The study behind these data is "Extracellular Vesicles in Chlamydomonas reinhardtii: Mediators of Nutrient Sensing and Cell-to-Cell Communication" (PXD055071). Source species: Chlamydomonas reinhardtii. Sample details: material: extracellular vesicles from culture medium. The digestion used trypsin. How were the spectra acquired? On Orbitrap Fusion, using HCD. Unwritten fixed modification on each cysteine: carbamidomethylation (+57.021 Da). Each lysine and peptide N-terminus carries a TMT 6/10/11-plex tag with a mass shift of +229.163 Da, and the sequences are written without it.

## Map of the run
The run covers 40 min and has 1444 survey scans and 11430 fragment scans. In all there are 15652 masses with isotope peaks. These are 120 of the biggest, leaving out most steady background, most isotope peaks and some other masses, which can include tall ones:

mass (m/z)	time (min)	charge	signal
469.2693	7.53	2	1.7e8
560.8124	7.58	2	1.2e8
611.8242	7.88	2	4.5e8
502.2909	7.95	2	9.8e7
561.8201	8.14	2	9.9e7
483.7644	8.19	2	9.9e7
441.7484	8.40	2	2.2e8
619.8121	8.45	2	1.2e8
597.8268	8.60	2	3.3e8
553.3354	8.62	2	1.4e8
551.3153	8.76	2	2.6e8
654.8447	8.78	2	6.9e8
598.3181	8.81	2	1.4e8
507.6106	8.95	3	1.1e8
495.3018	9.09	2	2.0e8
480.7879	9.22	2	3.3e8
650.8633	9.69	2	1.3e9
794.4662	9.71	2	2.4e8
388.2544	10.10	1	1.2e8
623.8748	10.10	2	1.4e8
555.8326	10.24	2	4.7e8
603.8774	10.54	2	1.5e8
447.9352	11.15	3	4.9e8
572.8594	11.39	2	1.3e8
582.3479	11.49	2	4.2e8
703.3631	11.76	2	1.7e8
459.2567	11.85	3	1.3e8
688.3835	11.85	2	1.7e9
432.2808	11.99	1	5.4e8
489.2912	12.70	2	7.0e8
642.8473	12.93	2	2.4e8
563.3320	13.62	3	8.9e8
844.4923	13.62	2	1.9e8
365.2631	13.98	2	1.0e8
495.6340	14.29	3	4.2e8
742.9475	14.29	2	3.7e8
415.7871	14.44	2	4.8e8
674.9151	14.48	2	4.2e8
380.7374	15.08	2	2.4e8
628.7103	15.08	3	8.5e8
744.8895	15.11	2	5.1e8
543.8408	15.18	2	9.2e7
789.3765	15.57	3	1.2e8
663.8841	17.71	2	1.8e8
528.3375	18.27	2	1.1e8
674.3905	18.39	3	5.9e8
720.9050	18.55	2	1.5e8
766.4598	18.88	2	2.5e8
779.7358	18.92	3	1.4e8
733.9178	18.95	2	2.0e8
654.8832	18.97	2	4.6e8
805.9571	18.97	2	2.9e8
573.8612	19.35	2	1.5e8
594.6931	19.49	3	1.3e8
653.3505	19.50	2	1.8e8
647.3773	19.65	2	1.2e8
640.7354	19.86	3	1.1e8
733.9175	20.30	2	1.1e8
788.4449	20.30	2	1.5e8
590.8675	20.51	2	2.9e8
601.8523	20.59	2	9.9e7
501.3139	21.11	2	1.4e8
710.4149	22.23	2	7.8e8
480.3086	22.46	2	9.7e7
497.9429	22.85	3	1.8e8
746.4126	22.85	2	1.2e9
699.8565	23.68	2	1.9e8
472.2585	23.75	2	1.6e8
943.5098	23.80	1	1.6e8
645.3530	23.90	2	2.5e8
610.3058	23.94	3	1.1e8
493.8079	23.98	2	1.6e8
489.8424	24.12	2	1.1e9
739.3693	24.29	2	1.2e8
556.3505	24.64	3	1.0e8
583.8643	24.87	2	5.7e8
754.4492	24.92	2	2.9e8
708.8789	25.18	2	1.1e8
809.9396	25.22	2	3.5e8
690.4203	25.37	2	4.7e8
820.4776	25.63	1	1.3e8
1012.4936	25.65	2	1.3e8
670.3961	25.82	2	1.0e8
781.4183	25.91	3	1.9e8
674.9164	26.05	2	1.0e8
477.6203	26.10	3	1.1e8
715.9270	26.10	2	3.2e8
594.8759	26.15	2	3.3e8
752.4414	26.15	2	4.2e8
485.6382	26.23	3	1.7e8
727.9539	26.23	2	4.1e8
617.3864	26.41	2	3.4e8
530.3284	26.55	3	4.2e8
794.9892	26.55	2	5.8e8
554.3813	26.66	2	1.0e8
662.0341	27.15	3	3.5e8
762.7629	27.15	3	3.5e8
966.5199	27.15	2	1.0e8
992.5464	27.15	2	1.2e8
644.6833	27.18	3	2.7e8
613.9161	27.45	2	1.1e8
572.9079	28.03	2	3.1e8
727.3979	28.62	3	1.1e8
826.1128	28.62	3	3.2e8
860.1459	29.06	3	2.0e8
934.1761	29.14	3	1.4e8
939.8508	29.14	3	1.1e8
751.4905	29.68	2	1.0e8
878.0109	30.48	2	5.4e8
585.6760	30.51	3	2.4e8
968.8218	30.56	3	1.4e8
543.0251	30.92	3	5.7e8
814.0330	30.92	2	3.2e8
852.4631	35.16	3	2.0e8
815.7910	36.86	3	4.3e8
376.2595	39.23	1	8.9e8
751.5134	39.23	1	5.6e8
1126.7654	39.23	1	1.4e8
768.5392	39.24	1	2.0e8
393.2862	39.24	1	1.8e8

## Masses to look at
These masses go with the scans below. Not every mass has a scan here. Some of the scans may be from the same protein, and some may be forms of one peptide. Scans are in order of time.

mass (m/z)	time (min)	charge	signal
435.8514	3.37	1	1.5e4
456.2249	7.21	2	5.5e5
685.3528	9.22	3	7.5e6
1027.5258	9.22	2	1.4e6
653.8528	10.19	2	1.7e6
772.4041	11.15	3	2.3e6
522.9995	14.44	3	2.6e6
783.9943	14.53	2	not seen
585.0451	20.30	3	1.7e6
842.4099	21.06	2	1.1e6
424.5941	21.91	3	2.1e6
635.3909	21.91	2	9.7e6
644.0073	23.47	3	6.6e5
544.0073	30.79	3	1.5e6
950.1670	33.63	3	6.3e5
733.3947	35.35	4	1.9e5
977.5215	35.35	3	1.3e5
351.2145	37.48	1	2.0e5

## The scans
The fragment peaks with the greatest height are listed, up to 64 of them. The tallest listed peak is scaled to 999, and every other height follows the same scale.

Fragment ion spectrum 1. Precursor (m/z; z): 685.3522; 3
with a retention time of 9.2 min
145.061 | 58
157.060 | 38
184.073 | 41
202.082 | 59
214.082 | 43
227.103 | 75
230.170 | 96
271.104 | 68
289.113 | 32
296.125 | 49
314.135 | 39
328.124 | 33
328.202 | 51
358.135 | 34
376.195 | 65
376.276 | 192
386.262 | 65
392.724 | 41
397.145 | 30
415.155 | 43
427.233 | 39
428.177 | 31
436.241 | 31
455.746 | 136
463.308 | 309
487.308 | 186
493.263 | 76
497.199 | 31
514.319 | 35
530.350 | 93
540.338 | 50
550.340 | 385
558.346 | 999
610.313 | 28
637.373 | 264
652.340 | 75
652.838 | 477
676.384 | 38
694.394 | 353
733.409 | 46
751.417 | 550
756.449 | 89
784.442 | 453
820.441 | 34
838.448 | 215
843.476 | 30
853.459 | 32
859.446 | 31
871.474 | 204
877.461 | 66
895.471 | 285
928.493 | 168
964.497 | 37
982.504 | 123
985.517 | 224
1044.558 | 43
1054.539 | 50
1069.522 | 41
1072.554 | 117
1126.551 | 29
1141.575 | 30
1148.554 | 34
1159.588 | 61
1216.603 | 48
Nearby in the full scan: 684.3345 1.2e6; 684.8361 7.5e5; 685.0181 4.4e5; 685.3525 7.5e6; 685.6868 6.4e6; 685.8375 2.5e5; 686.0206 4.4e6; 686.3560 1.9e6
Match: GVTAPESGGSSGSGGSSSK
Probability correct: 99%
Not ruled out: n/a
Source protein: Alpha-2-macroglobulin domain-containing protein (CHLRE_16g677205v5, A0A2K3CVV5)
Identified fragments:
145.061 | 58 "internal SG"
157.060 | 38 "unassigned"
184.073 | 41 "internal SGG-H2O"
202.082 | 59 "internal SGG"
214.082 | 43 "unassigned"
227.103 | 75 "internal PE"
230.170 | 96 "tag ion"
271.104 | 68 "unassigned"
289.113 | 32 "internal SGGS"
296.125 | 49 "internal PES-H2O"
314.135 | 39 "internal PES"
328.124 | 33 "unassigned"
328.202 | 51 "unassigned"
358.135 | 34 "unassigned"
376.195 | 65 "unassigned"
376.276 | 192 "y1+"
386.262 | 65 "b2+"
392.724 | 41 "unassigned"
397.145 | 30 "unassigned"
415.155 | 43 "unassigned"
427.233 | 39 "unassigned"
428.177 | 31 "internal PESGG"
436.241 | 31 "unassigned"
455.746 | 136 "unassigned"
463.308 | 309 "y2+"
487.308 | 186 "b3+"
493.263 | 76 "unassigned"
497.199 | 31 "unassigned"
514.319 | 35 "unassigned"
530.350 | 93 "a4+"
540.338 | 50 "b4-H2O+"
550.340 | 385 "y3+"
558.346 | 999 "b4+"
610.313 | 28 "unassigned"
637.373 | 264 "y4+"
652.340 | 75 "unassigned"
652.838 | 477 "unassigned"
676.384 | 38 "y5-H2O+"
694.394 | 353 "y5+"
733.409 | 46 "y6-H2O+"
751.417 | 550 "y6+"
756.449 | 89 "a6+"
784.442 | 453 "b6+"
820.441 | 34 "y7-H2O+"
838.448 | 215 "y7+"
843.476 | 30 "a7+"
853.459 | 32 "b7-H2O+"
859.446 | 31 "unassigned"
871.474 | 204 "b7+"
877.461 | 66 "y8-H2O+"
895.471 | 285 "y8+"
928.493 | 168 "b8+"
964.497 | 37 "y9-H2O+"
982.504 | 123 "y9+"
985.517 | 224 "b9+"
1044.558 | 43 "a10+"
1054.539 | 50 "b10-H2O+"
1069.522 | 41 "unassigned"
1072.554 | 117 "b10+"
1126.551 | 29 "y11+"
1141.575 | 30 "b11-H2O+"
1148.554 | 34 "unassigned"
1159.588 | 61 "b11+"
1216.603 | 48 "b12+"

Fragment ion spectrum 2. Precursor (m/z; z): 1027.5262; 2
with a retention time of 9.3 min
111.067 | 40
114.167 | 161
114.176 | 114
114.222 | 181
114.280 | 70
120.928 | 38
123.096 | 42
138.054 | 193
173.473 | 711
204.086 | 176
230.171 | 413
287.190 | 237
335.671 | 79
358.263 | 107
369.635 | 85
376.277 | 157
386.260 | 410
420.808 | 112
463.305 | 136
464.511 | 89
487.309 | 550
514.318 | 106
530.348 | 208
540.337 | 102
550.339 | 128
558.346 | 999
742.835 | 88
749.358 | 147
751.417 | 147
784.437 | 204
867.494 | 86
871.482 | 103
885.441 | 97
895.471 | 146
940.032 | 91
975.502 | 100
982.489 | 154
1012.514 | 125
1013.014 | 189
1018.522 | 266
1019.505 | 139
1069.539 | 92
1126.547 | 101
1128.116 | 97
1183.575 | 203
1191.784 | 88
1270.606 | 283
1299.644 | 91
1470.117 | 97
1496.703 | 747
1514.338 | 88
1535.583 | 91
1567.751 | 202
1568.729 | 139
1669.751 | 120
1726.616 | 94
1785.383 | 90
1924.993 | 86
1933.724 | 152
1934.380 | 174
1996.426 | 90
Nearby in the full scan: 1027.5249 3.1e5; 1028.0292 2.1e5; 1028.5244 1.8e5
The same neutral mass as scan 1, at another charge and at about the same time. Shared peaks include scan 1's b7+, y1+, y2+, y3+, y6+, y8+, y9+ and y11+.
Match: GVTAPESGGSSGSGGSSSK
Probability correct: 99%
Not ruled out: n/a
Source protein: Alpha-2-macroglobulin domain-containing protein (CHLRE_16g677205v5, A0A2K3CVV5)
Identified fragments:
111.067 | 40 "unassigned"
114.167 | 161 "unassigned"
114.176 | 114 "unassigned"
114.222 | 181 "unassigned"
114.280 | 70 "unassigned"
120.928 | 38 "unassigned"
123.096 | 42 "unassigned"
138.054 | 193 "unassigned"
173.473 | 711 "unassigned"
204.086 | 176 "unassigned"
230.171 | 413 "tag ion"
287.190 | 237 "b1+"
335.671 | 79 "unassigned"
358.263 | 107 "a2+"
369.635 | 85 "unassigned"
376.277 | 157 "y1+"
386.260 | 410 "b2+"
420.808 | 112 "unassigned"
463.305 | 136 "y2+"
464.511 | 89 "unassigned"
487.309 | 550 "b3+"
514.318 | 106 "unassigned"
530.348 | 208 "a4+"
540.337 | 102 "b4-H2O+"
550.339 | 128 "y3+"
558.346 | 999 "b4+"
742.835 | 88 "unassigned"
749.358 | 147 "unassigned"
751.417 | 147 "y6+"
784.437 | 204 "b6+"
867.494 | 86 "unassigned"
871.482 | 103 "b7+"
885.441 | 97 "unassigned"
895.471 | 146 "y8+"
940.032 | 91 "unassigned"
975.502 | 100 "unassigned"
982.489 | 154 "y9+"
1012.514 | 125 "unassigned"
1013.014 | 189 "unassigned"
1018.522 | 266 "parent-H2O++"
1019.505 | 139 "unassigned"
1069.539 | 92 "y10+"
1126.547 | 101 "y11+"
1128.116 | 97 "unassigned"
1183.575 | 203 "y12+"
1191.784 | 88 "unassigned"
1270.606 | 283 "y13+"
1299.644 | 91 "unassigned"
1470.117 | 97 "unassigned"
1496.703 | 747 "y15+"
1514.338 | 88 "unassigned"
1535.583 | 91 "unassigned"
1567.751 | 202 "y16+"
1568.729 | 139 "unassigned"
1669.751 | 120 "unassigned"
1726.616 | 94 "unassigned"
1785.383 | 90 "unassigned"
1924.993 | 86 "unassigned"
1933.724 | 152 "unassigned"
1934.380 | 174 "unassigned"
1996.426 | 90 "unassigned"

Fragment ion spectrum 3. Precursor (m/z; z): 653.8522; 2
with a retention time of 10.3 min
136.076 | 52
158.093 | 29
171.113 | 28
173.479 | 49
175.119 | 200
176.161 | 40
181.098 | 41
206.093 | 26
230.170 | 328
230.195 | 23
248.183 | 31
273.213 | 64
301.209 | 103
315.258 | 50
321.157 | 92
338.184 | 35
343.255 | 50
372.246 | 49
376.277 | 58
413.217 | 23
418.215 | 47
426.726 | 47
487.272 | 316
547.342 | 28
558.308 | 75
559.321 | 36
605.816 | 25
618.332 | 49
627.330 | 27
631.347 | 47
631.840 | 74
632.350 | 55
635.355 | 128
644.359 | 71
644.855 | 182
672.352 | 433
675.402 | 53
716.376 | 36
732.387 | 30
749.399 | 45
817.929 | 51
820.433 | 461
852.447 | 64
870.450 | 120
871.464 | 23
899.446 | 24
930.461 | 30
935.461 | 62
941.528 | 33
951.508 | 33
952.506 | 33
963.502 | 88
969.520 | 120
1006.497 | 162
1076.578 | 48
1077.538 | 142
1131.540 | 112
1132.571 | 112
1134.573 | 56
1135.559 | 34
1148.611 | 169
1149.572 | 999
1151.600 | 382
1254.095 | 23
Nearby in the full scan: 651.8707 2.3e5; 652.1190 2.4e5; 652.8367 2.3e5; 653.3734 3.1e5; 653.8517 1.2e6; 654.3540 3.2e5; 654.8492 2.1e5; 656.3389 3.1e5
Match: AADAEFAAVGR
Probability correct: 65%
Not ruled out: other (35%)
Source protein: Uncharacterized protein (CHLRE_24g755897v5, A0A2K3CN53), if the peptide is right
Identified fragments:
136.076 | 52 "unassigned"
158.093 | 29 "y1-NH3+"
171.113 | 28 "unassigned"
173.479 | 49 "unassigned"
175.119 | 200 "y1+"
176.161 | 40 "unassigned"
181.098 | 41 "unassigned"
206.093 | 26 "unassigned"
230.170 | 328 "tag ion"
230.195 | 23 "unassigned"
248.183 | 31 "unassigned"
273.213 | 64 "a1+"
301.209 | 103 "b1+"
315.258 | 50 "unassigned"
321.157 | 92 "unassigned"
338.184 | 35 "unassigned"
343.255 | 50 "unassigned"
372.246 | 49 "b2+"
376.277 | 58 "unassigned"
413.217 | 23 "unassigned"
418.215 | 47 "unassigned"
426.726 | 47 "unassigned"
487.272 | 316 "b3+"
547.342 | 28 "unassigned"
558.308 | 75 "b4+"
559.321 | 36 "unassigned"
605.816 | 25 "unassigned"
618.332 | 49 "unassigned"
627.330 | 27 "unassigned"
631.347 | 47 "unassigned"
631.840 | 74 "unassigned"
632.350 | 55 "unassigned"
635.355 | 128 "unassigned"
644.359 | 71 "unassigned"
644.855 | 182 "unassigned"
672.352 | 433 "unassigned"
675.402 | 53 "unassigned"
716.376 | 36 "unassigned"
732.387 | 30 "unassigned"
749.399 | 45 "y7+"
817.929 | 51 "unassigned"
820.433 | 461 "y8+"
852.447 | 64 "unassigned"
870.450 | 120 "unassigned"
871.464 | 23 "unassigned"
899.446 | 24 "unassigned"
930.461 | 30 "unassigned"
935.461 | 62 "y9+"
941.528 | 33 "unassigned"
951.508 | 33 "unassigned"
952.506 | 33 "unassigned"
963.502 | 88 "unassigned"
969.520 | 120 "unassigned"
1006.497 | 162 "y10+"
1076.578 | 48 "unassigned"
1077.538 | 142 "unassigned"
1131.540 | 112 "unassigned"
1132.571 | 112 "unassigned"
1134.573 | 56 "unassigned"
1135.559 | 34 "unassigned"
1148.611 | 169 "unassigned"
1149.572 | 999 "unassigned"
1151.600 | 382 "unassigned"
1254.095 | 23 "unassigned"

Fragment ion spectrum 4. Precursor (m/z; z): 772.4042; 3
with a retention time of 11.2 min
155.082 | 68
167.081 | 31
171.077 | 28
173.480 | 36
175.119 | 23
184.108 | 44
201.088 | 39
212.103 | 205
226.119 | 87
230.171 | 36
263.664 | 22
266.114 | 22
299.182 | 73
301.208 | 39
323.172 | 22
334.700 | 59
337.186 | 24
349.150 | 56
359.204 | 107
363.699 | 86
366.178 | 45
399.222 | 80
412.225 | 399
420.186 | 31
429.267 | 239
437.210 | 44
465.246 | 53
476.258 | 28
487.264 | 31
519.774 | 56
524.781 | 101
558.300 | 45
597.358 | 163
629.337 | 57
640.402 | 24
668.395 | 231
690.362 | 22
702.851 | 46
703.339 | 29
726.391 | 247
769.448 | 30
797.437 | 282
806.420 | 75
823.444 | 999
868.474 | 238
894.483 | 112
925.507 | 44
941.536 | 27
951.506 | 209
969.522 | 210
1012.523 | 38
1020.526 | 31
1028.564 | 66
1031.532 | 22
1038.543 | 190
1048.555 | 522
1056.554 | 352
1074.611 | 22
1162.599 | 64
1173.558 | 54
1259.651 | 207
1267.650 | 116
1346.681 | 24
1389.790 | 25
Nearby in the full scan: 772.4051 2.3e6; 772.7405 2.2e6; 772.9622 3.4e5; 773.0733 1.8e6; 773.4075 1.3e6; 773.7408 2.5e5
Match: AQPAAEATSPNPGAPPAAQPSR
Probability correct: 99%
Not ruled out: n/a
Source protein: EF-hand domain-containing protein (CHLRE_16g650750v5, A0A2K3CSU1)
Identified fragments:
155.082 | 68 "internal PG"
167.081 | 31 "unassigned"
171.077 | 28 "unassigned"
173.480 | 36 "unassigned"
175.119 | 23 "y1+"
184.108 | 44 "internal PN-CO"
201.088 | 39 "internal AE"
212.103 | 205 "internal PN"
226.119 | 87 "internal QP"
230.171 | 36 "tag ion"
263.664 | 22 "unassigned"
266.114 | 22 "unassigned"
299.182 | 73 "unassigned"
301.208 | 39 "b1+"
323.172 | 22 "internal PGAP"
334.700 | 59 "unassigned"
337.186 | 24 "internal APPA"
349.150 | 56 "unassigned"
359.204 | 107 "y3+"
363.699 | 86 "y7++"
366.178 | 45 "internal PNPG"
399.222 | 80 "unassigned"
412.225 | 399 "y8++"
420.186 | 31 "unassigned"
429.267 | 239 "b2+"
437.210 | 44 "unassigned"
465.246 | 53 "internal PPAAQ"
476.258 | 28 "y10++"
487.264 | 31 "y4+"
519.774 | 56 "unassigned"
524.781 | 101 "y11++"
558.300 | 45 "y5+"
597.358 | 163 "b4+"
629.337 | 57 "y6+"
640.402 | 24 "a5+"
668.395 | 231 "b5+"
690.362 | 22 "unassigned"
702.851 | 46 "unassigned"
703.339 | 29 "unassigned"
726.391 | 247 "y7+"
769.448 | 30 "unassigned"
797.437 | 282 "b6+"
806.420 | 75 "y8-NH3+"
823.444 | 999 "y8+"
868.474 | 238 "b7+"
894.483 | 112 "y9+"
925.507 | 44 "unassigned"
941.536 | 27 "unassigned"
951.506 | 209 "y10+"
969.522 | 210 "b8+"
1012.523 | 38 "unassigned"
1020.526 | 31 "unassigned"
1028.564 | 66 "a9+"
1031.532 | 22 "y11-NH3+"
1038.543 | 190 "b9-H2O+"
1048.555 | 522 "y11+"
1056.554 | 352 "b9+"
1074.611 | 22 "unassigned"
1162.599 | 64 "y12+"
1173.558 | 54 "unassigned"
1259.651 | 207 "y13+"
1267.650 | 116 "b11+"
1346.681 | 24 "y14+"
1389.790 | 25 "unassigned"

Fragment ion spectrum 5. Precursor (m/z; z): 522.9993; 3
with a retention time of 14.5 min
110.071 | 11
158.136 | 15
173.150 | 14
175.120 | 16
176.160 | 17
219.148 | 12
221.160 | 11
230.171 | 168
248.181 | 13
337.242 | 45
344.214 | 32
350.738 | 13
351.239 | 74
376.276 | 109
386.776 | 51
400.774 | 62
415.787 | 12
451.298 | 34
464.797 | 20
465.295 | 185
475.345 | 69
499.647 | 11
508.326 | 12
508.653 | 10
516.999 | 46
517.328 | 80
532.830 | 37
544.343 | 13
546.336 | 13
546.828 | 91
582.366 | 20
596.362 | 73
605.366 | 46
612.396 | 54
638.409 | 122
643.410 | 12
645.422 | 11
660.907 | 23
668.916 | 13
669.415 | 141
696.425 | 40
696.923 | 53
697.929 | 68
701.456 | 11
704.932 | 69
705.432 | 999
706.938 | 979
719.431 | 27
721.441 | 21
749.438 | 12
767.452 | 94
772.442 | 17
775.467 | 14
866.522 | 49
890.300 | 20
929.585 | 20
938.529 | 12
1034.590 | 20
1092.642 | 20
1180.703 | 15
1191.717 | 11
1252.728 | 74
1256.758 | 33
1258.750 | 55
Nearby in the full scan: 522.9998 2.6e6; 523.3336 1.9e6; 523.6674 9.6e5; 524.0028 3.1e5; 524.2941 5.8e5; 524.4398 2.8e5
Match: NKVEYVK
Probability correct: 99%
Not ruled out: n/a
Source protein: Dihydrolipoyl dehydrogenase (CHLRE_18g749847v5, A8J1T4)
Identified fragments:
110.071 | 11 "unassigned"
158.136 | 15 "unassigned"
173.150 | 14 "unassigned"
175.120 | 16 "unassigned"
176.160 | 17 "unassigned"
219.148 | 12 "unassigned"
221.160 | 11 "unassigned"
230.171 | 168 "tag ion"
248.181 | 13 "unassigned"
337.242 | 45 "unassigned"
344.214 | 32 "b1+"
350.738 | 13 "unassigned"
351.239 | 74 "b2++"
376.276 | 109 "y1+"
386.776 | 51 "unassigned"
400.774 | 62 "b3++"
415.787 | 12 "unassigned"
451.298 | 34 "unassigned"
464.797 | 20 "unassigned"
465.295 | 185 "b4++"
475.345 | 69 "y2+"
499.647 | 11 "unassigned"
508.326 | 12 "unassigned"
508.653 | 10 "unassigned"
516.999 | 46 "parent-H2O+++"
517.328 | 80 "parent-NH3+++"
532.830 | 37 "unassigned"
544.343 | 13 "unassigned"
546.336 | 13 "unassigned"
546.828 | 91 "b5++"
582.366 | 20 "unassigned"
596.362 | 73 "b6++"
605.366 | 46 "unassigned"
612.396 | 54 "y6++"
638.409 | 122 "y3+"
643.410 | 12 "unassigned"
645.422 | 11 "unassigned"
660.907 | 23 "unassigned"
668.916 | 13 "unassigned"
669.415 | 141 "unassigned"
696.425 | 40 "unassigned"
696.923 | 53 "unassigned"
697.929 | 68 "unassigned"
701.456 | 11 "unassigned"
704.932 | 69 "unassigned"
705.432 | 999 "unassigned"
706.938 | 979 "unassigned"
719.431 | 27 "unassigned"
721.441 | 21 "unassigned"
749.438 | 12 "y4-H2O+"
767.452 | 94 "y4+"
772.442 | 17 "unassigned"
775.467 | 14 "unassigned"
866.522 | 49 "y5+"
890.300 | 20 "unassigned"
929.585 | 20 "b4+"
938.529 | 12 "unassigned"
1034.590 | 20 "unassigned"
1092.642 | 20 "b5+"
1180.703 | 15 "unassigned"
1191.717 | 11 "b6+"
1252.728 | 74 "unassigned"
1256.758 | 33 "unassigned"
1258.750 | 55 "unassigned"

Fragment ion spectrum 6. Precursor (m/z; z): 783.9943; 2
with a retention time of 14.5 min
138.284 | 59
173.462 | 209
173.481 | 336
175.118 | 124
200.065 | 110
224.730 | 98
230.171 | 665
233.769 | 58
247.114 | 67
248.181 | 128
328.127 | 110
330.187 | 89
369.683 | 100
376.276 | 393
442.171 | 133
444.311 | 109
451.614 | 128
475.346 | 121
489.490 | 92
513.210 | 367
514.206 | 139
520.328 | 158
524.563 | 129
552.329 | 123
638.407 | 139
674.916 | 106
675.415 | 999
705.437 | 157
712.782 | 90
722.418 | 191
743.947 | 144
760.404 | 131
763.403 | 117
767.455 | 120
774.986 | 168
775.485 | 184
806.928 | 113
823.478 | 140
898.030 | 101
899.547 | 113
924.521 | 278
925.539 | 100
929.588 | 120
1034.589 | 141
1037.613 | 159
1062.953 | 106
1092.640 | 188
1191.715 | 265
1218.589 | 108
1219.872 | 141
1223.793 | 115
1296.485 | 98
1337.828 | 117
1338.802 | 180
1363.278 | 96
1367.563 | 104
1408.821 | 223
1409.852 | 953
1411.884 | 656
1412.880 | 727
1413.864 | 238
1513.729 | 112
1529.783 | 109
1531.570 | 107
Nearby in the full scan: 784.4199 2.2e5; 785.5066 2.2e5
The same neutral mass as scan 5, at another charge and at about the same time. Recurring here: scan 5's b4+, b5+, b6+, y1+, y2+, y3+ and y4+.
Match: NKVEYVK
Probability correct: 90%
Not ruled out: n/a
Source protein: Dihydrolipoyl dehydrogenase (CHLRE_18g749847v5, A8J1T4)
Identified fragments:
138.284 | 59 "unassigned"
173.462 | 209 "unassigned"
173.481 | 336 "unassigned"
175.118 | 124 "unassigned"
200.065 | 110 "unassigned"
224.730 | 98 "unassigned"
230.171 | 665 "tag ion"
233.769 | 58 "unassigned"
247.114 | 67 "unassigned"
248.181 | 128 "unassigned"
328.127 | 110 "unassigned"
330.187 | 89 "unassigned"
369.683 | 100 "unassigned"
376.276 | 393 "y1+"
442.171 | 133 "unassigned"
444.311 | 109 "unassigned"
451.614 | 128 "unassigned"
475.346 | 121 "y2+"
489.490 | 92 "unassigned"
513.210 | 367 "unassigned"
514.206 | 139 "unassigned"
520.328 | 158 "unassigned"
524.563 | 129 "unassigned"
552.329 | 123 "unassigned"
638.407 | 139 "y3+"
674.916 | 106 "unassigned"
675.415 | 999 "unassigned"
705.437 | 157 "unassigned"
712.782 | 90 "unassigned"
722.418 | 191 "unassigned"
743.947 | 144 "unassigned"
760.404 | 131 "unassigned"
763.403 | 117 "unassigned"
767.455 | 120 "y4+"
774.986 | 168 "parent-H2O++"
775.485 | 184 "parent-NH3++"
806.928 | 113 "unassigned"
823.478 | 140 "unassigned"
898.030 | 101 "unassigned"
899.547 | 113 "unassigned"
924.521 | 278 "unassigned"
925.539 | 100 "unassigned"
929.588 | 120 "b4+"
1034.589 | 141 "unassigned"
1037.613 | 159 "unassigned"
1062.953 | 106 "unassigned"
1092.640 | 188 "b5+"
1191.715 | 265 "b6+"
1218.589 | 108 "unassigned"
1219.872 | 141 "unassigned"
1223.793 | 115 "y6+"
1296.485 | 98 "unassigned"
1337.828 | 117 "unassigned"
1338.802 | 180 "unassigned"
1363.278 | 96 "unassigned"
1367.563 | 104 "unassigned"
1408.821 | 223 "unassigned"
1409.852 | 953 "unassigned"
1411.884 | 656 "unassigned"
1412.880 | 727 "unassigned"
1413.864 | 238 "unassigned"
1513.729 | 112 "unassigned"
1529.783 | 109 "unassigned"
1531.570 | 107 "unassigned"

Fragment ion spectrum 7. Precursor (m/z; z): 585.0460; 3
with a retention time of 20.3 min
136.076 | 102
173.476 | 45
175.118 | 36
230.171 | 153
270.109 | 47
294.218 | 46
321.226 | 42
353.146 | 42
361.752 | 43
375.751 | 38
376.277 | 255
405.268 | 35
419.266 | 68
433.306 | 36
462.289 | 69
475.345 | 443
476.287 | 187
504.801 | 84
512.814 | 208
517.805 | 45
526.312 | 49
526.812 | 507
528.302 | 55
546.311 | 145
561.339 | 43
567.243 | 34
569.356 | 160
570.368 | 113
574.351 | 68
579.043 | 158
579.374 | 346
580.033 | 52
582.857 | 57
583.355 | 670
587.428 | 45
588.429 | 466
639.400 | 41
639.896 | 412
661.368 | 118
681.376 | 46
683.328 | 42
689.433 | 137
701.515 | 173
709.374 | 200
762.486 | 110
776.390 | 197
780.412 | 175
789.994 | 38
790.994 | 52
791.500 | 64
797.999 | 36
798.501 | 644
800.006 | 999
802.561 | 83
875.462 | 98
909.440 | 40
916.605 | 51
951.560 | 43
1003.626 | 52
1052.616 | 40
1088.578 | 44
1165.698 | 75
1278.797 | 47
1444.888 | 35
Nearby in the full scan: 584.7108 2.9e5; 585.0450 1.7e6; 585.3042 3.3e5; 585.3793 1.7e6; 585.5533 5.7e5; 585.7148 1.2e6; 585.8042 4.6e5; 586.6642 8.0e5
Match: KYSNTLIVK
Probability correct: 99%
Not ruled out: n/a
Source protein: Large ribosomal subunit protein uL2c (rpl2, Q8HTL2)
Identified fragments:
136.076 | 102 "imm. Y"
173.476 | 45 "unassigned"
175.118 | 36 "unassigned"
230.171 | 153 "tag ion"
270.109 | 47 "unassigned"
294.218 | 46 "b1++"
321.226 | 42 "unassigned"
353.146 | 42 "unassigned"
361.752 | 43 "unassigned"
375.751 | 38 "b2++"
376.277 | 255 "y1+"
405.268 | 35 "unassigned"
419.266 | 68 "b3++"
433.306 | 36 "unassigned"
462.289 | 69 "unassigned"
475.345 | 443 "y2+"
476.287 | 187 "b4++"
504.801 | 84 "unassigned"
512.814 | 208 "unassigned"
517.805 | 45 "b5-H2O++"
526.312 | 49 "unassigned"
526.812 | 507 "b5++"
528.302 | 55 "unassigned"
546.311 | 145 "unassigned"
561.339 | 43 "unassigned"
567.243 | 34 "unassigned"
569.356 | 160 "unassigned"
570.368 | 113 "unassigned"
574.351 | 68 "b6-H2O++"
579.043 | 158 "parent-H2O+++"
579.374 | 346 "parent-NH3+++"
580.033 | 52 "unassigned"
582.857 | 57 "unassigned"
583.355 | 670 "b6++"
587.428 | 45 "b1+"
588.429 | 466 "y3+"
639.400 | 41 "unassigned"
639.896 | 412 "b7++"
661.368 | 118 "unassigned"
681.376 | 46 "unassigned"
683.328 | 42 "unassigned"
689.433 | 137 "b8++"
701.515 | 173 "y4+"
709.374 | 200 "unassigned"
762.486 | 110 "unassigned"
776.390 | 197 "unassigned"
780.412 | 175 "unassigned"
789.994 | 38 "unassigned"
790.994 | 52 "unassigned"
791.500 | 64 "unassigned"
797.999 | 36 "unassigned"
798.501 | 644 "unassigned"
800.006 | 999 "unassigned"
802.561 | 83 "y5+"
875.462 | 98 "unassigned"
909.440 | 40 "unassigned"
916.605 | 51 "y6+"
951.560 | 43 "b4+"
1003.626 | 52 "y7+"
1052.616 | 40 "b5+"
1088.578 | 44 "unassigned"
1165.698 | 75 "b6+"
1278.797 | 47 "b7+"
1444.888 | 35 "unassigned"

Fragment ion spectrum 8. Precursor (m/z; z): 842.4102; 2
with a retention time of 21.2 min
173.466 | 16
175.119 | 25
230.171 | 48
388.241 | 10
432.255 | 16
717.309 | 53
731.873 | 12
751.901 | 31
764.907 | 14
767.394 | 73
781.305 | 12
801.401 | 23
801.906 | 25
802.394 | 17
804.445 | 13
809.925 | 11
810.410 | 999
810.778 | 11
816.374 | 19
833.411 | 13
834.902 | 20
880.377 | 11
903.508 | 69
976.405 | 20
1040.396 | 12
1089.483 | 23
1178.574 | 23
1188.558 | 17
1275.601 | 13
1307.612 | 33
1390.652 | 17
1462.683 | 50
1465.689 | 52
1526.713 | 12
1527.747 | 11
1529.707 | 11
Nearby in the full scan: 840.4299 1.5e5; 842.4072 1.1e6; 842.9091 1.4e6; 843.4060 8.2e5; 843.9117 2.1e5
Match: M[+15.9949]ECDVCLVSIGR
Probability correct: 90%
Not ruled out: n/a
Source protein: Dihydrolipoyl dehydrogenase (CHLRE_18g749847v5, A8J1T4)
Identified fragments:
173.466 | 16 "unassigned"
175.119 | 25 "y1+"
230.171 | 48 "tag ion"
388.241 | 10 "unassigned"
432.255 | 16 "y4+"
717.309 | 53 "b4-CH4SO+"
731.873 | 12 "unassigned"
751.901 | 31 "unassigned"
764.907 | 14 "unassigned"
767.394 | 73 "unassigned"
781.305 | 12 "b4+"
801.401 | 23 "unassigned"
801.906 | 25 "unassigned"
802.394 | 17 "unassigned"
804.445 | 13 "y7+"
809.925 | 11 "unassigned"
810.410 | 999 "parent-CH4SO++"
810.778 | 11 "unassigned"
816.374 | 19 "b5-CH4SO+"
833.411 | 13 "parent-H2O++"
834.902 | 20 "unassigned"
880.377 | 11 "b5+"
903.508 | 69 "y8+"
976.405 | 20 "b6-CH4SO+"
1040.396 | 12 "b6+"
1089.483 | 23 "unassigned"
1178.574 | 23 "y10+"
1188.558 | 17 "b8-CH4SO+"
1275.601 | 13 "unassigned"
1307.612 | 33 "y11+"
1390.652 | 17 "unassigned"
1462.683 | 50 "unassigned"
1465.689 | 52 "unassigned"
1526.713 | 12 "unassigned"
1527.747 | 11 "unassigned"
1529.707 | 11 "unassigned"

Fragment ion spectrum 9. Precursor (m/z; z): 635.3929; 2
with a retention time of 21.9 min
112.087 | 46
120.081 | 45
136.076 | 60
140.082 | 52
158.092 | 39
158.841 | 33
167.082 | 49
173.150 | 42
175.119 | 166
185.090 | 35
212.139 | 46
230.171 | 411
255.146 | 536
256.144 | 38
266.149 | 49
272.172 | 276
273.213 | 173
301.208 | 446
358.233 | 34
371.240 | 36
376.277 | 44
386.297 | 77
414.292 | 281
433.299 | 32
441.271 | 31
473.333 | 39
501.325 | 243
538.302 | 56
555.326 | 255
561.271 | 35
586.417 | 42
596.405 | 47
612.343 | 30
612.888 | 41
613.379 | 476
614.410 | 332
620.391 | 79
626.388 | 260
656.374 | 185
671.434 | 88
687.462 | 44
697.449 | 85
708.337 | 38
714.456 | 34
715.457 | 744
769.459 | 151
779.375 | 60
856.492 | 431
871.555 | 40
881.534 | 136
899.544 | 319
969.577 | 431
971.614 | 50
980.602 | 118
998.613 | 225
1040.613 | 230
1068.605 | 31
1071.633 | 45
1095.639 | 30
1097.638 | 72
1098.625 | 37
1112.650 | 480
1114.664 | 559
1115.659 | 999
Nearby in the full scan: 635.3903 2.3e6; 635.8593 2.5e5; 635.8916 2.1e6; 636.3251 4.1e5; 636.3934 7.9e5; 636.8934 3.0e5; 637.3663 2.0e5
Match: ALSLTPSVPR
Probability correct: 99%
Not ruled out: n/a
Source protein: Alpha-2-macroglobulin domain-containing protein (CHLRE_16g677205v5, A0A2K3CVV5)
Identified fragments:
112.087 | 46 "imm. R-NH3"
120.081 | 45 "unassigned"
136.076 | 60 "unassigned"
140.082 | 52 "unassigned"
158.092 | 39 "y1-NH3+"
158.841 | 33 "unassigned"
167.082 | 49 "unassigned"
173.150 | 42 "unassigned"
175.119 | 166 "y1+"
185.090 | 35 "unassigned"
212.139 | 46 "unassigned"
230.171 | 411 "tag ion"
255.146 | 536 "y2-NH3+"
256.144 | 38 "unassigned"
266.149 | 49 "unassigned"
272.172 | 276 "y2+"
273.213 | 173 "a1+"
301.208 | 446 "b1+"
358.233 | 34 "unassigned"
371.240 | 36 "y3+"
376.277 | 44 "unassigned"
386.297 | 77 "a2+"
414.292 | 281 "b2+"
433.299 | 32 "unassigned"
441.271 | 31 "unassigned"
473.333 | 39 "a3+"
501.325 | 243 "b3+"
538.302 | 56 "y5-NH3+"
555.326 | 255 "y5+"
561.271 | 35 "unassigned"
586.417 | 42 "a4+"
596.405 | 47 "unassigned"
612.343 | 30 "unassigned"
612.888 | 41 "unassigned"
613.379 | 476 "unassigned"
614.410 | 332 "b4+"
620.391 | 79 "unassigned"
626.388 | 260 "parent-H2O++"
656.374 | 185 "y6+"
671.434 | 88 "unassigned"
687.462 | 44 "a5+"
697.449 | 85 "b5-H2O+"
708.337 | 38 "unassigned"
714.456 | 34 "unassigned"
715.457 | 744 "b5+"
769.459 | 151 "y7+"
779.375 | 60 "unassigned"
856.492 | 431 "y8+"
871.555 | 40 "unassigned"
881.534 | 136 "b7-H2O+"
899.544 | 319 "b7+"
969.577 | 431 "y9+"
971.614 | 50 "unassigned"
980.602 | 118 "b8-H2O+"
998.613 | 225 "b8+"
1040.613 | 230 "unassigned"
1068.605 | 31 "unassigned"
1071.633 | 45 "unassigned"
1095.639 | 30 "unassigned"
1097.638 | 72 "unassigned"
1098.625 | 37 "unassigned"
1112.650 | 480 "unassigned"
1114.664 | 559 "unassigned"
1115.659 | 999 "unassigned"

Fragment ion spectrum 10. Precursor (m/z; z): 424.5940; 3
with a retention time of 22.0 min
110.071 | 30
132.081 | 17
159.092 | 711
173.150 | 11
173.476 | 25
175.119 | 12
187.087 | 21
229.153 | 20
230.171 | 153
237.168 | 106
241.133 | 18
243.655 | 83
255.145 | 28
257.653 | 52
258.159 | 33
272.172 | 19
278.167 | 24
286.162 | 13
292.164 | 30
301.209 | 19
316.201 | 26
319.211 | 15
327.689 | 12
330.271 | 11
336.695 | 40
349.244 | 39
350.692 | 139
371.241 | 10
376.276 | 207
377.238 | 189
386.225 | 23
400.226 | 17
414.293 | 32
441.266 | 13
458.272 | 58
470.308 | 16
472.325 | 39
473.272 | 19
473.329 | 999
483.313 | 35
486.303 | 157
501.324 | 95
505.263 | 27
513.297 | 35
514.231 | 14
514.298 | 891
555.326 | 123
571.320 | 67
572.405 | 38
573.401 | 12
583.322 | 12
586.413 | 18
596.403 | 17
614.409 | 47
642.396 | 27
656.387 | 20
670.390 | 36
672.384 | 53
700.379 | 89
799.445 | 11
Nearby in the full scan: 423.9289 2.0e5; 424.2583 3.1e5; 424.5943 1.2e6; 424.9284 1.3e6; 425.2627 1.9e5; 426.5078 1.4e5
Match: ALSLTPSVPR with an M+2 precursor
Probability correct: 90%
Not ruled out: n/a
Source protein: Alpha-2-macroglobulin domain-containing protein (CHLRE_16g677205v5, A0A2K3CVV5)
Identified fragments:
110.071 | 30 "unassigned"
132.081 | 17 "unassigned"
159.092 | 711 "unassigned"
173.150 | 11 "unassigned"
173.476 | 25 "unassigned"
175.119 | 12 "y1+"
187.087 | 21 "unassigned"
229.153 | 20 "unassigned"
230.171 | 153 "tag ion"
237.168 | 106 "unassigned"
241.133 | 18 "unassigned"
243.655 | 83 "unassigned"
255.145 | 28 "y2-NH3+"
257.653 | 52 "unassigned"
258.159 | 33 "unassigned"
272.172 | 19 "y2+"
278.167 | 24 "y5++"
286.162 | 13 "unassigned"
292.164 | 30 "unassigned"
301.209 | 19 "b1+"
316.201 | 26 "unassigned"
319.211 | 15 "unassigned"
327.689 | 12 "unassigned"
330.271 | 11 "unassigned"
336.695 | 40 "unassigned"
349.244 | 39 "unassigned"
350.692 | 139 "unassigned"
371.241 | 10 "y3+"
376.276 | 207 "unassigned"
377.238 | 189 "unassigned"
386.225 | 23 "unassigned"
400.226 | 17 "unassigned"
414.293 | 32 "b2+"
441.266 | 13 "unassigned"
458.272 | 58 "y4+"
470.308 | 16 "unassigned"
472.325 | 39 "unassigned"
473.272 | 19 "unassigned"
473.329 | 999 "a3+"
483.313 | 35 "b3-H2O+"
486.303 | 157 "unassigned"
501.324 | 95 "b3+"
505.263 | 27 "unassigned"
513.297 | 35 "unassigned"
514.231 | 14 "unassigned"
514.298 | 891 "unassigned"
555.326 | 123 "y5+"
571.320 | 67 "unassigned"
572.405 | 38 "unassigned"
573.401 | 12 "unassigned"
583.322 | 12 "unassigned"
586.413 | 18 "a4+"
596.403 | 17 "b4-H2O+"
614.409 | 47 "b4+"
642.396 | 27 "unassigned"
656.387 | 20 "unassigned"
670.390 | 36 "unassigned"
672.384 | 53 "unassigned"
700.379 | 89 "unassigned"
799.445 | 11 "unassigned"

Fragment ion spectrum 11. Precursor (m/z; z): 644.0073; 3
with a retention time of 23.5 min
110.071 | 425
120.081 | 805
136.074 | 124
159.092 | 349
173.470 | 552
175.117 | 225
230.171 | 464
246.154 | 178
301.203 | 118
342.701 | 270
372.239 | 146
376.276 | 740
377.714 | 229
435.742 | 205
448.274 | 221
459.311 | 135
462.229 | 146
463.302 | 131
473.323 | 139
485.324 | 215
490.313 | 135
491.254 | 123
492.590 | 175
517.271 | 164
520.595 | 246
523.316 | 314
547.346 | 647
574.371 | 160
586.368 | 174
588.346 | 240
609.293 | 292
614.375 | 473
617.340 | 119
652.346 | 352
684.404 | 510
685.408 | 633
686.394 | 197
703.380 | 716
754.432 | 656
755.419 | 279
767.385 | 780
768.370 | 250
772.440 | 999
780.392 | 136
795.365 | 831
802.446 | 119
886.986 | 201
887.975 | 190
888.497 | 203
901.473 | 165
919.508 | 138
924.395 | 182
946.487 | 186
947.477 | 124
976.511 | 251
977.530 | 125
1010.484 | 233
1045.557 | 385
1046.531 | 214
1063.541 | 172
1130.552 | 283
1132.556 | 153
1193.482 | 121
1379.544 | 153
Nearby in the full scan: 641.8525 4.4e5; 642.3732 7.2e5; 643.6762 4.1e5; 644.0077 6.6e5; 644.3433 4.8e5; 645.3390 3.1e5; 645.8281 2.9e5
Match: AAIEASFGSVDEM[+15.9949]K with an M+1 precursor
Probability correct: 99%
Not ruled out: n/a
Source protein: Superoxide dismutase [Mn], mitochondrial (SODA, Q42684)
Identified fragments:
110.071 | 425 "unassigned"
120.081 | 805 "imm. F"
136.074 | 124 "unassigned"
159.092 | 349 "unassigned"
173.470 | 552 "unassigned"
175.117 | 225 "unassigned"
230.171 | 464 "tag ion"
246.154 | 178 "unassigned"
301.203 | 118 "b1+"
342.701 | 270 "unassigned"
372.239 | 146 "b2+"
376.276 | 740 "y1+"
377.714 | 229 "unassigned"
435.742 | 205 "unassigned"
448.274 | 221 "unassigned"
459.311 | 135 "y2-CH4SO+"
462.229 | 146 "unassigned"
463.302 | 131 "unassigned"
473.323 | 139 "unassigned"
485.324 | 215 "b3+"
490.313 | 135 "unassigned"
491.254 | 123 "unassigned"
492.590 | 175 "unassigned"
517.271 | 164 "unassigned"
520.595 | 246 "unassigned"
523.316 | 314 "y2+"
547.346 | 647 "unassigned"
574.371 | 160 "unassigned"
586.368 | 174 "unassigned"
588.346 | 240 "unassigned"
609.293 | 292 "unassigned"
614.375 | 473 "b4+"
617.340 | 119 "unassigned"
652.346 | 352 "y3+"
684.404 | 510 "unassigned"
685.408 | 633 "b5+"
686.394 | 197 "unassigned"
703.380 | 716 "y4-CH4SO+"
754.432 | 656 "b6-H2O+"
755.419 | 279 "unassigned"
767.385 | 780 "y4+"
768.370 | 250 "unassigned"
772.440 | 999 "b6+"
780.392 | 136 "unassigned"
795.365 | 831 "unassigned"
802.446 | 119 "y5-CH4SO+"
886.986 | 201 "unassigned"
887.975 | 190 "unassigned"
888.497 | 203 "unassigned"
901.473 | 165 "unassigned"
919.508 | 138 "b7+"
924.395 | 182 "unassigned"
946.487 | 186 "unassigned"
947.477 | 124 "unassigned"
976.511 | 251 "b8+"
977.530 | 125 "unassigned"
1010.484 | 233 "y7+"
1045.557 | 385 "b9-H2O+"
1046.531 | 214 "unassigned"
1063.541 | 172 "unassigned"
1130.552 | 283 "unassigned"
1132.556 | 153 "unassigned"
1193.482 | 121 "unassigned"
1379.544 | 153 "unassigned"

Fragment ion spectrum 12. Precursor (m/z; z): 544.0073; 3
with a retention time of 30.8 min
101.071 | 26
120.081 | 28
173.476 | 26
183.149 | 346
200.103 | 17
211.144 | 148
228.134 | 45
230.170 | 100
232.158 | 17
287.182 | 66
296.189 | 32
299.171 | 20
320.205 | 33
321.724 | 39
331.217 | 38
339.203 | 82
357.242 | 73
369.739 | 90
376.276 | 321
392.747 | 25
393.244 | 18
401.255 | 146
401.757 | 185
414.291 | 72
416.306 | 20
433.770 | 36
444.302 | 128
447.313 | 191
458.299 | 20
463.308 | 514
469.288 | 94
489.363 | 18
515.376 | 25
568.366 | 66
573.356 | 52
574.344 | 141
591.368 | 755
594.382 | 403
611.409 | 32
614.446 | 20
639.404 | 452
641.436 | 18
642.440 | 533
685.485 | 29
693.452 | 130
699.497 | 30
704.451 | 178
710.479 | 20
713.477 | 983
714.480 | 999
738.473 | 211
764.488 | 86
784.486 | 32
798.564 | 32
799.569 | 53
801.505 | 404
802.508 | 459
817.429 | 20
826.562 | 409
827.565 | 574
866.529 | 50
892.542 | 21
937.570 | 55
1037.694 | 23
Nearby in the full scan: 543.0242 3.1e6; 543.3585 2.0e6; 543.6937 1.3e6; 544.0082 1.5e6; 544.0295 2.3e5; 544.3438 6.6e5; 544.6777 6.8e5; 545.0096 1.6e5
Match: LAPGAVQAVFAK
Probability correct: 99%
Not ruled out: n/a
Source protein: Alpha-2-macroglobulin domain-containing protein (CHLRE_16g677205v5, A0A2K3CVV5)
Identified fragments:
101.071 | 26 "imm. Q"
120.081 | 28 "imm. F"
173.476 | 26 "unassigned"
183.149 | 346 "unassigned"
200.103 | 17 "unassigned"
211.144 | 148 "unassigned"
228.134 | 45 "internal GAV"
230.170 | 100 "tag ion"
232.158 | 17 "unassigned"
287.182 | 66 "unassigned"
296.189 | 32 "unassigned"
299.171 | 20 "internal AVQ"
320.205 | 33 "unassigned"
321.724 | 39 "unassigned"
331.217 | 38 "unassigned"
339.203 | 82 "unassigned"
357.242 | 73 "unassigned"
369.739 | 90 "unassigned"
376.276 | 321 "y1+"
392.747 | 25 "unassigned"
393.244 | 18 "unassigned"
401.255 | 146 "unassigned"
401.757 | 185 "unassigned"
414.291 | 72 "b2+"
416.306 | 20 "unassigned"
433.770 | 36 "unassigned"
444.302 | 128 "unassigned"
447.313 | 191 "y2+"
458.299 | 20 "unassigned"
463.308 | 514 "unassigned"
469.288 | 94 "unassigned"
489.363 | 18 "unassigned"
515.376 | 25 "unassigned"
568.366 | 66 "b4+"
573.356 | 52 "unassigned"
574.344 | 141 "unassigned"
591.368 | 755 "unassigned"
594.382 | 403 "y3+"
611.409 | 32 "a5+"
614.446 | 20 "unassigned"
639.404 | 452 "b5+"
641.436 | 18 "unassigned"
642.440 | 533 "unassigned"
685.485 | 29 "unassigned"
693.452 | 130 "y4+"
699.497 | 30 "unassigned"
704.451 | 178 "unassigned"
710.479 | 20 "a6+"
713.477 | 983 "unassigned"
714.480 | 999 "unassigned"
738.473 | 211 "b6+"
764.488 | 86 "y5+"
784.486 | 32 "unassigned"
798.564 | 32 "unassigned"
799.569 | 53 "unassigned"
801.505 | 404 "unassigned"
802.508 | 459 "unassigned"
817.429 | 20 "unassigned"
826.562 | 409 "unassigned"
827.565 | 574 "unassigned"
866.529 | 50 "b7+"
892.542 | 21 "y6+"
937.570 | 55 "b8+"
1037.694 | 23 "unassigned"
Looks chimeric with: TIVVALPIQSK, 3+, precursor 543.02. Ions: 444.302 = b2+, 463.308 = y2+, 591.368 = y3+, 642.440 = b4+, 704.451 = y4+, 713.477 = b5+, 801.505 = y5+, 826.562 = b6+

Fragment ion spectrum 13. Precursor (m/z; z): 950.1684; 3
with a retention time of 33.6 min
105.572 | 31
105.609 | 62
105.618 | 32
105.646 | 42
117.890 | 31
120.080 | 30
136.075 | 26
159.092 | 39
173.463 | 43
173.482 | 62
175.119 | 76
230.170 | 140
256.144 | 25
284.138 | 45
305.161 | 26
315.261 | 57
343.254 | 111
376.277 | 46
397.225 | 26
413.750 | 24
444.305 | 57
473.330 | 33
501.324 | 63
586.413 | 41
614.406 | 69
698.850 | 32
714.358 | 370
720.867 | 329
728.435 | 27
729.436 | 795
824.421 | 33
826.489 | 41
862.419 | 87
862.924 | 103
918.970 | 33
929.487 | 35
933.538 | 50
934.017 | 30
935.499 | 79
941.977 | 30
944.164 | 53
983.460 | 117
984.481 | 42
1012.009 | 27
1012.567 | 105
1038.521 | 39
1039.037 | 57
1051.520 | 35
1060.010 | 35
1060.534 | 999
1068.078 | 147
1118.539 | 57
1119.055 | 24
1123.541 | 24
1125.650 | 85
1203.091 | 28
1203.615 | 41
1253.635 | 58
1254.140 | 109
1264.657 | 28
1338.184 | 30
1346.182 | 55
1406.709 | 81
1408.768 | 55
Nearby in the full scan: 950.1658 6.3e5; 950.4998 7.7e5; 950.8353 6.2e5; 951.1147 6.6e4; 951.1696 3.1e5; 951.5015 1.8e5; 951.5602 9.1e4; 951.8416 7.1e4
Match: LTGLDPWLPADTTVRPGDTGAYFR
Probability correct: 99%
Not ruled out: n/a
Source protein: Alpha-2-macroglobulin domain-containing protein (CHLRE_16g677205v5, A0A2K3CVV5)
Identified fragments:
105.572 | 31 "unassigned"
105.609 | 62 "unassigned"
105.618 | 32 "unassigned"
105.646 | 42 "unassigned"
117.890 | 31 "unassigned"
120.080 | 30 "imm. F"
136.075 | 26 "imm. Y"
159.092 | 39 "imm. W"
173.463 | 43 "unassigned"
173.482 | 62 "unassigned"
175.119 | 76 "y1+"
230.170 | 140 "tag ion"
256.144 | 25 "internal PW-CO"
284.138 | 45 "internal PW"
305.161 | 26 "y2-NH3+"
315.261 | 57 "a1+"
343.254 | 111 "b1+"
376.277 | 46 "unassigned"
397.225 | 26 "internal PWL"
413.750 | 24 "unassigned"
444.305 | 57 "b2+"
473.330 | 33 "a3+"
501.324 | 63 "b3+"
586.413 | 41 "a4+"
614.406 | 69 "b4+"
698.850 | 32 "unassigned"
714.358 | 370 "y6+"
720.867 | 329 "y13++"
728.435 | 27 "unassigned"
729.436 | 795 "b5+"
824.421 | 33 "unassigned"
826.489 | 41 "b6+"
862.419 | 87 "y16++"
862.924 | 103 "y16++ 13C"
918.970 | 33 "y17++"
929.487 | 35 "unassigned"
933.538 | 50 "unassigned"
934.017 | 30 "unassigned"
935.499 | 79 "unassigned"
941.977 | 30 "unassigned"
944.164 | 53 "parent-H2O+++"
983.460 | 117 "y9+"
984.481 | 42 "unassigned"
1012.009 | 27 "y18++"
1012.567 | 105 "b7+"
1038.521 | 39 "unassigned"
1039.037 | 57 "unassigned"
1051.520 | 35 "y19-H2O++"
1060.010 | 35 "unassigned"
1060.534 | 999 "y19++"
1068.078 | 147 "b18++"
1118.539 | 57 "unassigned"
1119.055 | 24 "unassigned"
1123.541 | 24 "unassigned"
1125.650 | 85 "b8+"
1203.091 | 28 "y22++"
1203.615 | 41 "unassigned"
1253.635 | 58 "y23++"
1254.140 | 109 "y23++ 13C"
1264.657 | 28 "unassigned"
1338.184 | 30 "unassigned"
1346.182 | 55 "unassigned"
1406.709 | 81 "unassigned"
1408.768 | 55 "b11+"

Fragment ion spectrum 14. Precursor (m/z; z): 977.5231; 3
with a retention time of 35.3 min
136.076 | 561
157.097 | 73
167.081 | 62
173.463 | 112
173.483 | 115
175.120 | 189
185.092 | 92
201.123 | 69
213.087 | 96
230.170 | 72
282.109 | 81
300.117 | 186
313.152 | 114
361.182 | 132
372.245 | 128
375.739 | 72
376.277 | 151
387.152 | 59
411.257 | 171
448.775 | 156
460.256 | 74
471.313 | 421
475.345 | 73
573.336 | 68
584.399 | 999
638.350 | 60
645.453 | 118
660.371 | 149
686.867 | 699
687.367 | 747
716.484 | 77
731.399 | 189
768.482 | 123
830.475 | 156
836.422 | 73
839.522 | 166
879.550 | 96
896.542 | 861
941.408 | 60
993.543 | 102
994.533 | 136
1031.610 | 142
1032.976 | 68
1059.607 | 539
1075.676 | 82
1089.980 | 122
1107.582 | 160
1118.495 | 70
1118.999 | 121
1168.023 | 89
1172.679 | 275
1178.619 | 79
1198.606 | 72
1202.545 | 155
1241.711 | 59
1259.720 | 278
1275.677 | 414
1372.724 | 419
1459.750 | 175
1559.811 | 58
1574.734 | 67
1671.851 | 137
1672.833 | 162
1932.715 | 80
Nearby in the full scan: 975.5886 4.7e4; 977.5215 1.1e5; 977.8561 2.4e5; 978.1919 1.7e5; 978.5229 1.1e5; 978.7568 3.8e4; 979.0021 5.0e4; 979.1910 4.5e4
Match: AAVLPSAGYISPDSPPANYVASLVADR
Probability correct: 99%
Not ruled out: n/a
Source protein: a variant or close relative of Alpha-2-macroglobulin domain-containing protein (CHLRE_16g677205v5, A0A2K3CVV5)
Identified fragments:
136.076 | 561 "imm. Y"
157.097 | 73 "internal PS-CO"
167.081 | 62 "internal PS-H2O"
173.463 | 112 "unassigned"
173.483 | 115 "unassigned"
175.120 | 189 "y1+"
185.092 | 92 "internal PS"
201.123 | 69 "internal IS"
213.087 | 96 "internal PD"
230.170 | 72 "tag ion"
282.109 | 81 "internal SPD-H2O"
300.117 | 186 "internal SPD"
313.152 | 114 "internal PSAG"
361.182 | 132 "y3+"
372.245 | 128 "b2+"
375.739 | 72 "unassigned"
376.277 | 151 "unassigned"
387.152 | 59 "internal SPDS"
411.257 | 171 "unassigned"
448.775 | 156 "unassigned"
460.256 | 74 "y4+"
471.313 | 421 "b3+"
475.345 | 73 "unassigned"
573.336 | 68 "y5+"
584.399 | 999 "b4+"
638.350 | 60 "unassigned"
645.453 | 118 "unassigned"
660.371 | 149 "y6+"
686.867 | 699 "y13++"
687.367 | 747 "y13++ 13C"
716.484 | 77 "unassigned"
731.399 | 189 "y7+"
768.482 | 123 "b6+"
830.475 | 156 "y8+"
836.422 | 73 "y16++"
839.522 | 166 "b7+"
879.550 | 96 "unassigned"
896.542 | 861 "b8+"
941.408 | 60 "unassigned"
993.543 | 102 "y9+"
994.533 | 136 "unassigned"
1031.610 | 142 "a9+"
1032.976 | 68 "unassigned"
1059.607 | 539 "b9+"
1075.676 | 82 "unassigned"
1089.980 | 122 "unassigned"
1107.582 | 160 "y10+"
1118.495 | 70 "unassigned"
1118.999 | 121 "unassigned"
1168.023 | 89 "unassigned"
1172.679 | 275 "b10+"
1178.619 | 79 "y11+"
1198.606 | 72 "unassigned"
1202.545 | 155 "unassigned"
1241.711 | 59 "b11-H2O+"
1259.720 | 278 "b11+"
1275.677 | 414 "y12+"
1372.724 | 419 "y13+"
1459.750 | 175 "y14+"
1559.811 | 58 "unassigned"
1574.734 | 67 "unassigned"
1671.851 | 137 "y16+"
1672.833 | 162 "unassigned"
1932.715 | 80 "unassigned"

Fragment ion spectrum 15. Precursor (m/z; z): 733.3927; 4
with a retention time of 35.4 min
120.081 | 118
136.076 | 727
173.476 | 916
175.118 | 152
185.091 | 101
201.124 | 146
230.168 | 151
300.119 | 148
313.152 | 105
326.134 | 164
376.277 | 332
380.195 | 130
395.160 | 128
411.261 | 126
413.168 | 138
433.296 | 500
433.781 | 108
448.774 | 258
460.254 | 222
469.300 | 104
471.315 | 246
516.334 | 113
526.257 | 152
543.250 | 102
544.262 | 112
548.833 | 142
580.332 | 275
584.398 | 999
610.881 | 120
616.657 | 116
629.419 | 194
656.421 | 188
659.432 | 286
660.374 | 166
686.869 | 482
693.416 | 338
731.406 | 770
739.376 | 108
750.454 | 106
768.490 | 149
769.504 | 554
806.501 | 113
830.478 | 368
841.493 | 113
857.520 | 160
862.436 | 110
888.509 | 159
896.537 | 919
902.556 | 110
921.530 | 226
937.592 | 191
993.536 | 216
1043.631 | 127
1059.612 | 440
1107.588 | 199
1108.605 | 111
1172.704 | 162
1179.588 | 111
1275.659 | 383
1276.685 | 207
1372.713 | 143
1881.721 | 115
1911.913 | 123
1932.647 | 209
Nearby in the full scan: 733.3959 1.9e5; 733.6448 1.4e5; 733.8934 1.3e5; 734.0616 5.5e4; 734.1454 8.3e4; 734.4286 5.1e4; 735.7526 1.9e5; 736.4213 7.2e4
Same neutral mass as scan 14, at another charge and at about the same time. Recurring here: that scan's y6+, y7+, y8+, y9+, y10+, y12+, y13+ and y13++.
Match: AAVLPSAGYISPDSPPANYVASLVADR
Probability correct: 99%
Not ruled out: n/a
Source protein: a variant or close relative of Alpha-2-macroglobulin domain-containing protein (CHLRE_16g677205v5, A0A2K3CVV5)
Identified fragments:
120.081 | 118 "unassigned"
136.076 | 727 "imm. Y"
173.476 | 916 "unassigned"
175.118 | 152 "y1+"
185.091 | 101 "internal PS"
201.124 | 146 "internal IS"
230.168 | 151 "unassigned"
300.119 | 148 "internal SPD"
313.152 | 105 "internal PSAG"
326.134 | 164 "unassigned"
376.277 | 332 "unassigned"
380.195 | 130 "internal PPAN"
395.160 | 128 "unassigned"
411.261 | 126 "unassigned"
413.168 | 138 "unassigned"
433.296 | 500 "unassigned"
433.781 | 108 "unassigned"
448.774 | 258 "unassigned"
460.254 | 222 "y4+"
469.300 | 104 "unassigned"
471.315 | 246 "b3+"
516.334 | 113 "unassigned"
526.257 | 152 "unassigned"
543.250 | 102 "unassigned"
544.262 | 112 "unassigned"
548.833 | 142 "unassigned"
580.332 | 275 "unassigned"
584.398 | 999 "b4+"
610.881 | 120 "unassigned"
616.657 | 116 "unassigned"
629.419 | 194 "unassigned"
656.421 | 188 "unassigned"
659.432 | 286 "unassigned"
660.374 | 166 "y6+"
686.869 | 482 "y13++"
693.416 | 338 "unassigned"
731.406 | 770 "y7+"
739.376 | 108 "unassigned"
750.454 | 106 "unassigned"
768.490 | 149 "b6+"
769.504 | 554 "unassigned"
806.501 | 113 "unassigned"
830.478 | 368 "y8+"
841.493 | 113 "unassigned"
857.520 | 160 "unassigned"
862.436 | 110 "unassigned"
888.509 | 159 "unassigned"
896.537 | 919 "b8+"
902.556 | 110 "unassigned"
921.530 | 226 "unassigned"
937.592 | 191 "unassigned"
993.536 | 216 "y9+"
1043.631 | 127 "unassigned"
1059.612 | 440 "b9+"
1107.588 | 199 "y10+"
1108.605 | 111 "unassigned"
1172.704 | 162 "b10+"
1179.588 | 111 "unassigned"
1275.659 | 383 "y12+"
1276.685 | 207 "unassigned"
1372.713 | 143 "y13+"
1881.721 | 115 "unassigned"
1911.913 | 123 "unassigned"
1932.647 | 209 "unassigned"

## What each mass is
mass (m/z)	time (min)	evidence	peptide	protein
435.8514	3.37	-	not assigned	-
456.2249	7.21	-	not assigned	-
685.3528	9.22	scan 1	GVTAPESGGSSGSGGSSSK	Alpha-2-macroglobulin domain-containing protein (A0A2K3CVV5)
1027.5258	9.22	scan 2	GVTAPESGGSSGSGGSSSK	Alpha-2-macroglobulin domain-containing protein (A0A2K3CVV5)
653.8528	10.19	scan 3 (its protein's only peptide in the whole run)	AADAEFAAVGR (uncertain)	Uncharacterized protein (A0A2K3CN53), if the peptide is right (rests on one peptide)
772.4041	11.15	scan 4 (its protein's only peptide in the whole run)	AQPAAEATSPNPGAPPAAQPSR	EF-hand domain-containing protein (A0A2K3CSU1) (rests on one peptide)
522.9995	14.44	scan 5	NKVEYVK	Dihydrolipoyl dehydrogenase (A8J1T4)
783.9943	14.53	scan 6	NKVEYVK	Dihydrolipoyl dehydrogenase (A8J1T4)
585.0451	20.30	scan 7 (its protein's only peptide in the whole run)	KYSNTLIVK	rpl2 (rests on one peptide)
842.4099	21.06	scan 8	M[+15.9949]ECDVCLVSIGR	Dihydrolipoyl dehydrogenase (A8J1T4)
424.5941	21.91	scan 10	ALSLTPSVPR with an M+2 precursor	Alpha-2-macroglobulin domain-containing protein (A0A2K3CVV5)
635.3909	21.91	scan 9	ALSLTPSVPR	Alpha-2-macroglobulin domain-containing protein (A0A2K3CVV5)
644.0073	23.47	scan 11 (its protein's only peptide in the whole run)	AAIEASFGSVDEM[+15.9949]K with an M+1 precursor	SODA (rests on one peptide)
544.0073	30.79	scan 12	LAPGAVQAVFAK	Alpha-2-macroglobulin domain-containing protein (A0A2K3CVV5)
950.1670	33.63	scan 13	LTGLDPWLPADTTVRPGDTGAYFR	Alpha-2-macroglobulin domain-containing protein (A0A2K3CVV5)
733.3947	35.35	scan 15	AAVLPSAGYISPDSPPANYVASLVADR	a variant or close relative of Alpha-2-macroglobulin domain-containing protein (A0A2K3CVV5)
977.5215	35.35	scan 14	AAVLPSAGYISPDSPPANYVASLVADR	a variant or close relative of Alpha-2-macroglobulin domain-containing protein (A0A2K3CVV5)
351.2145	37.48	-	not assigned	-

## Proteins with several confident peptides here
- Scans 1, 2, 9, 10, 12, 13, 14 and 15: 5 peptides of Alpha-2-macroglobulin domain-containing protein (CHLRE_16g677205v5, A0A2K3CVV5) or of its close relatives.
- Scans 5, 6 and 8: 2 peptides of Dihydrolipoyl dehydrogenase (CHLRE_18g749847v5, A8J1T4). These scans cover residues 140-146 and 297-308 of its 502 residues.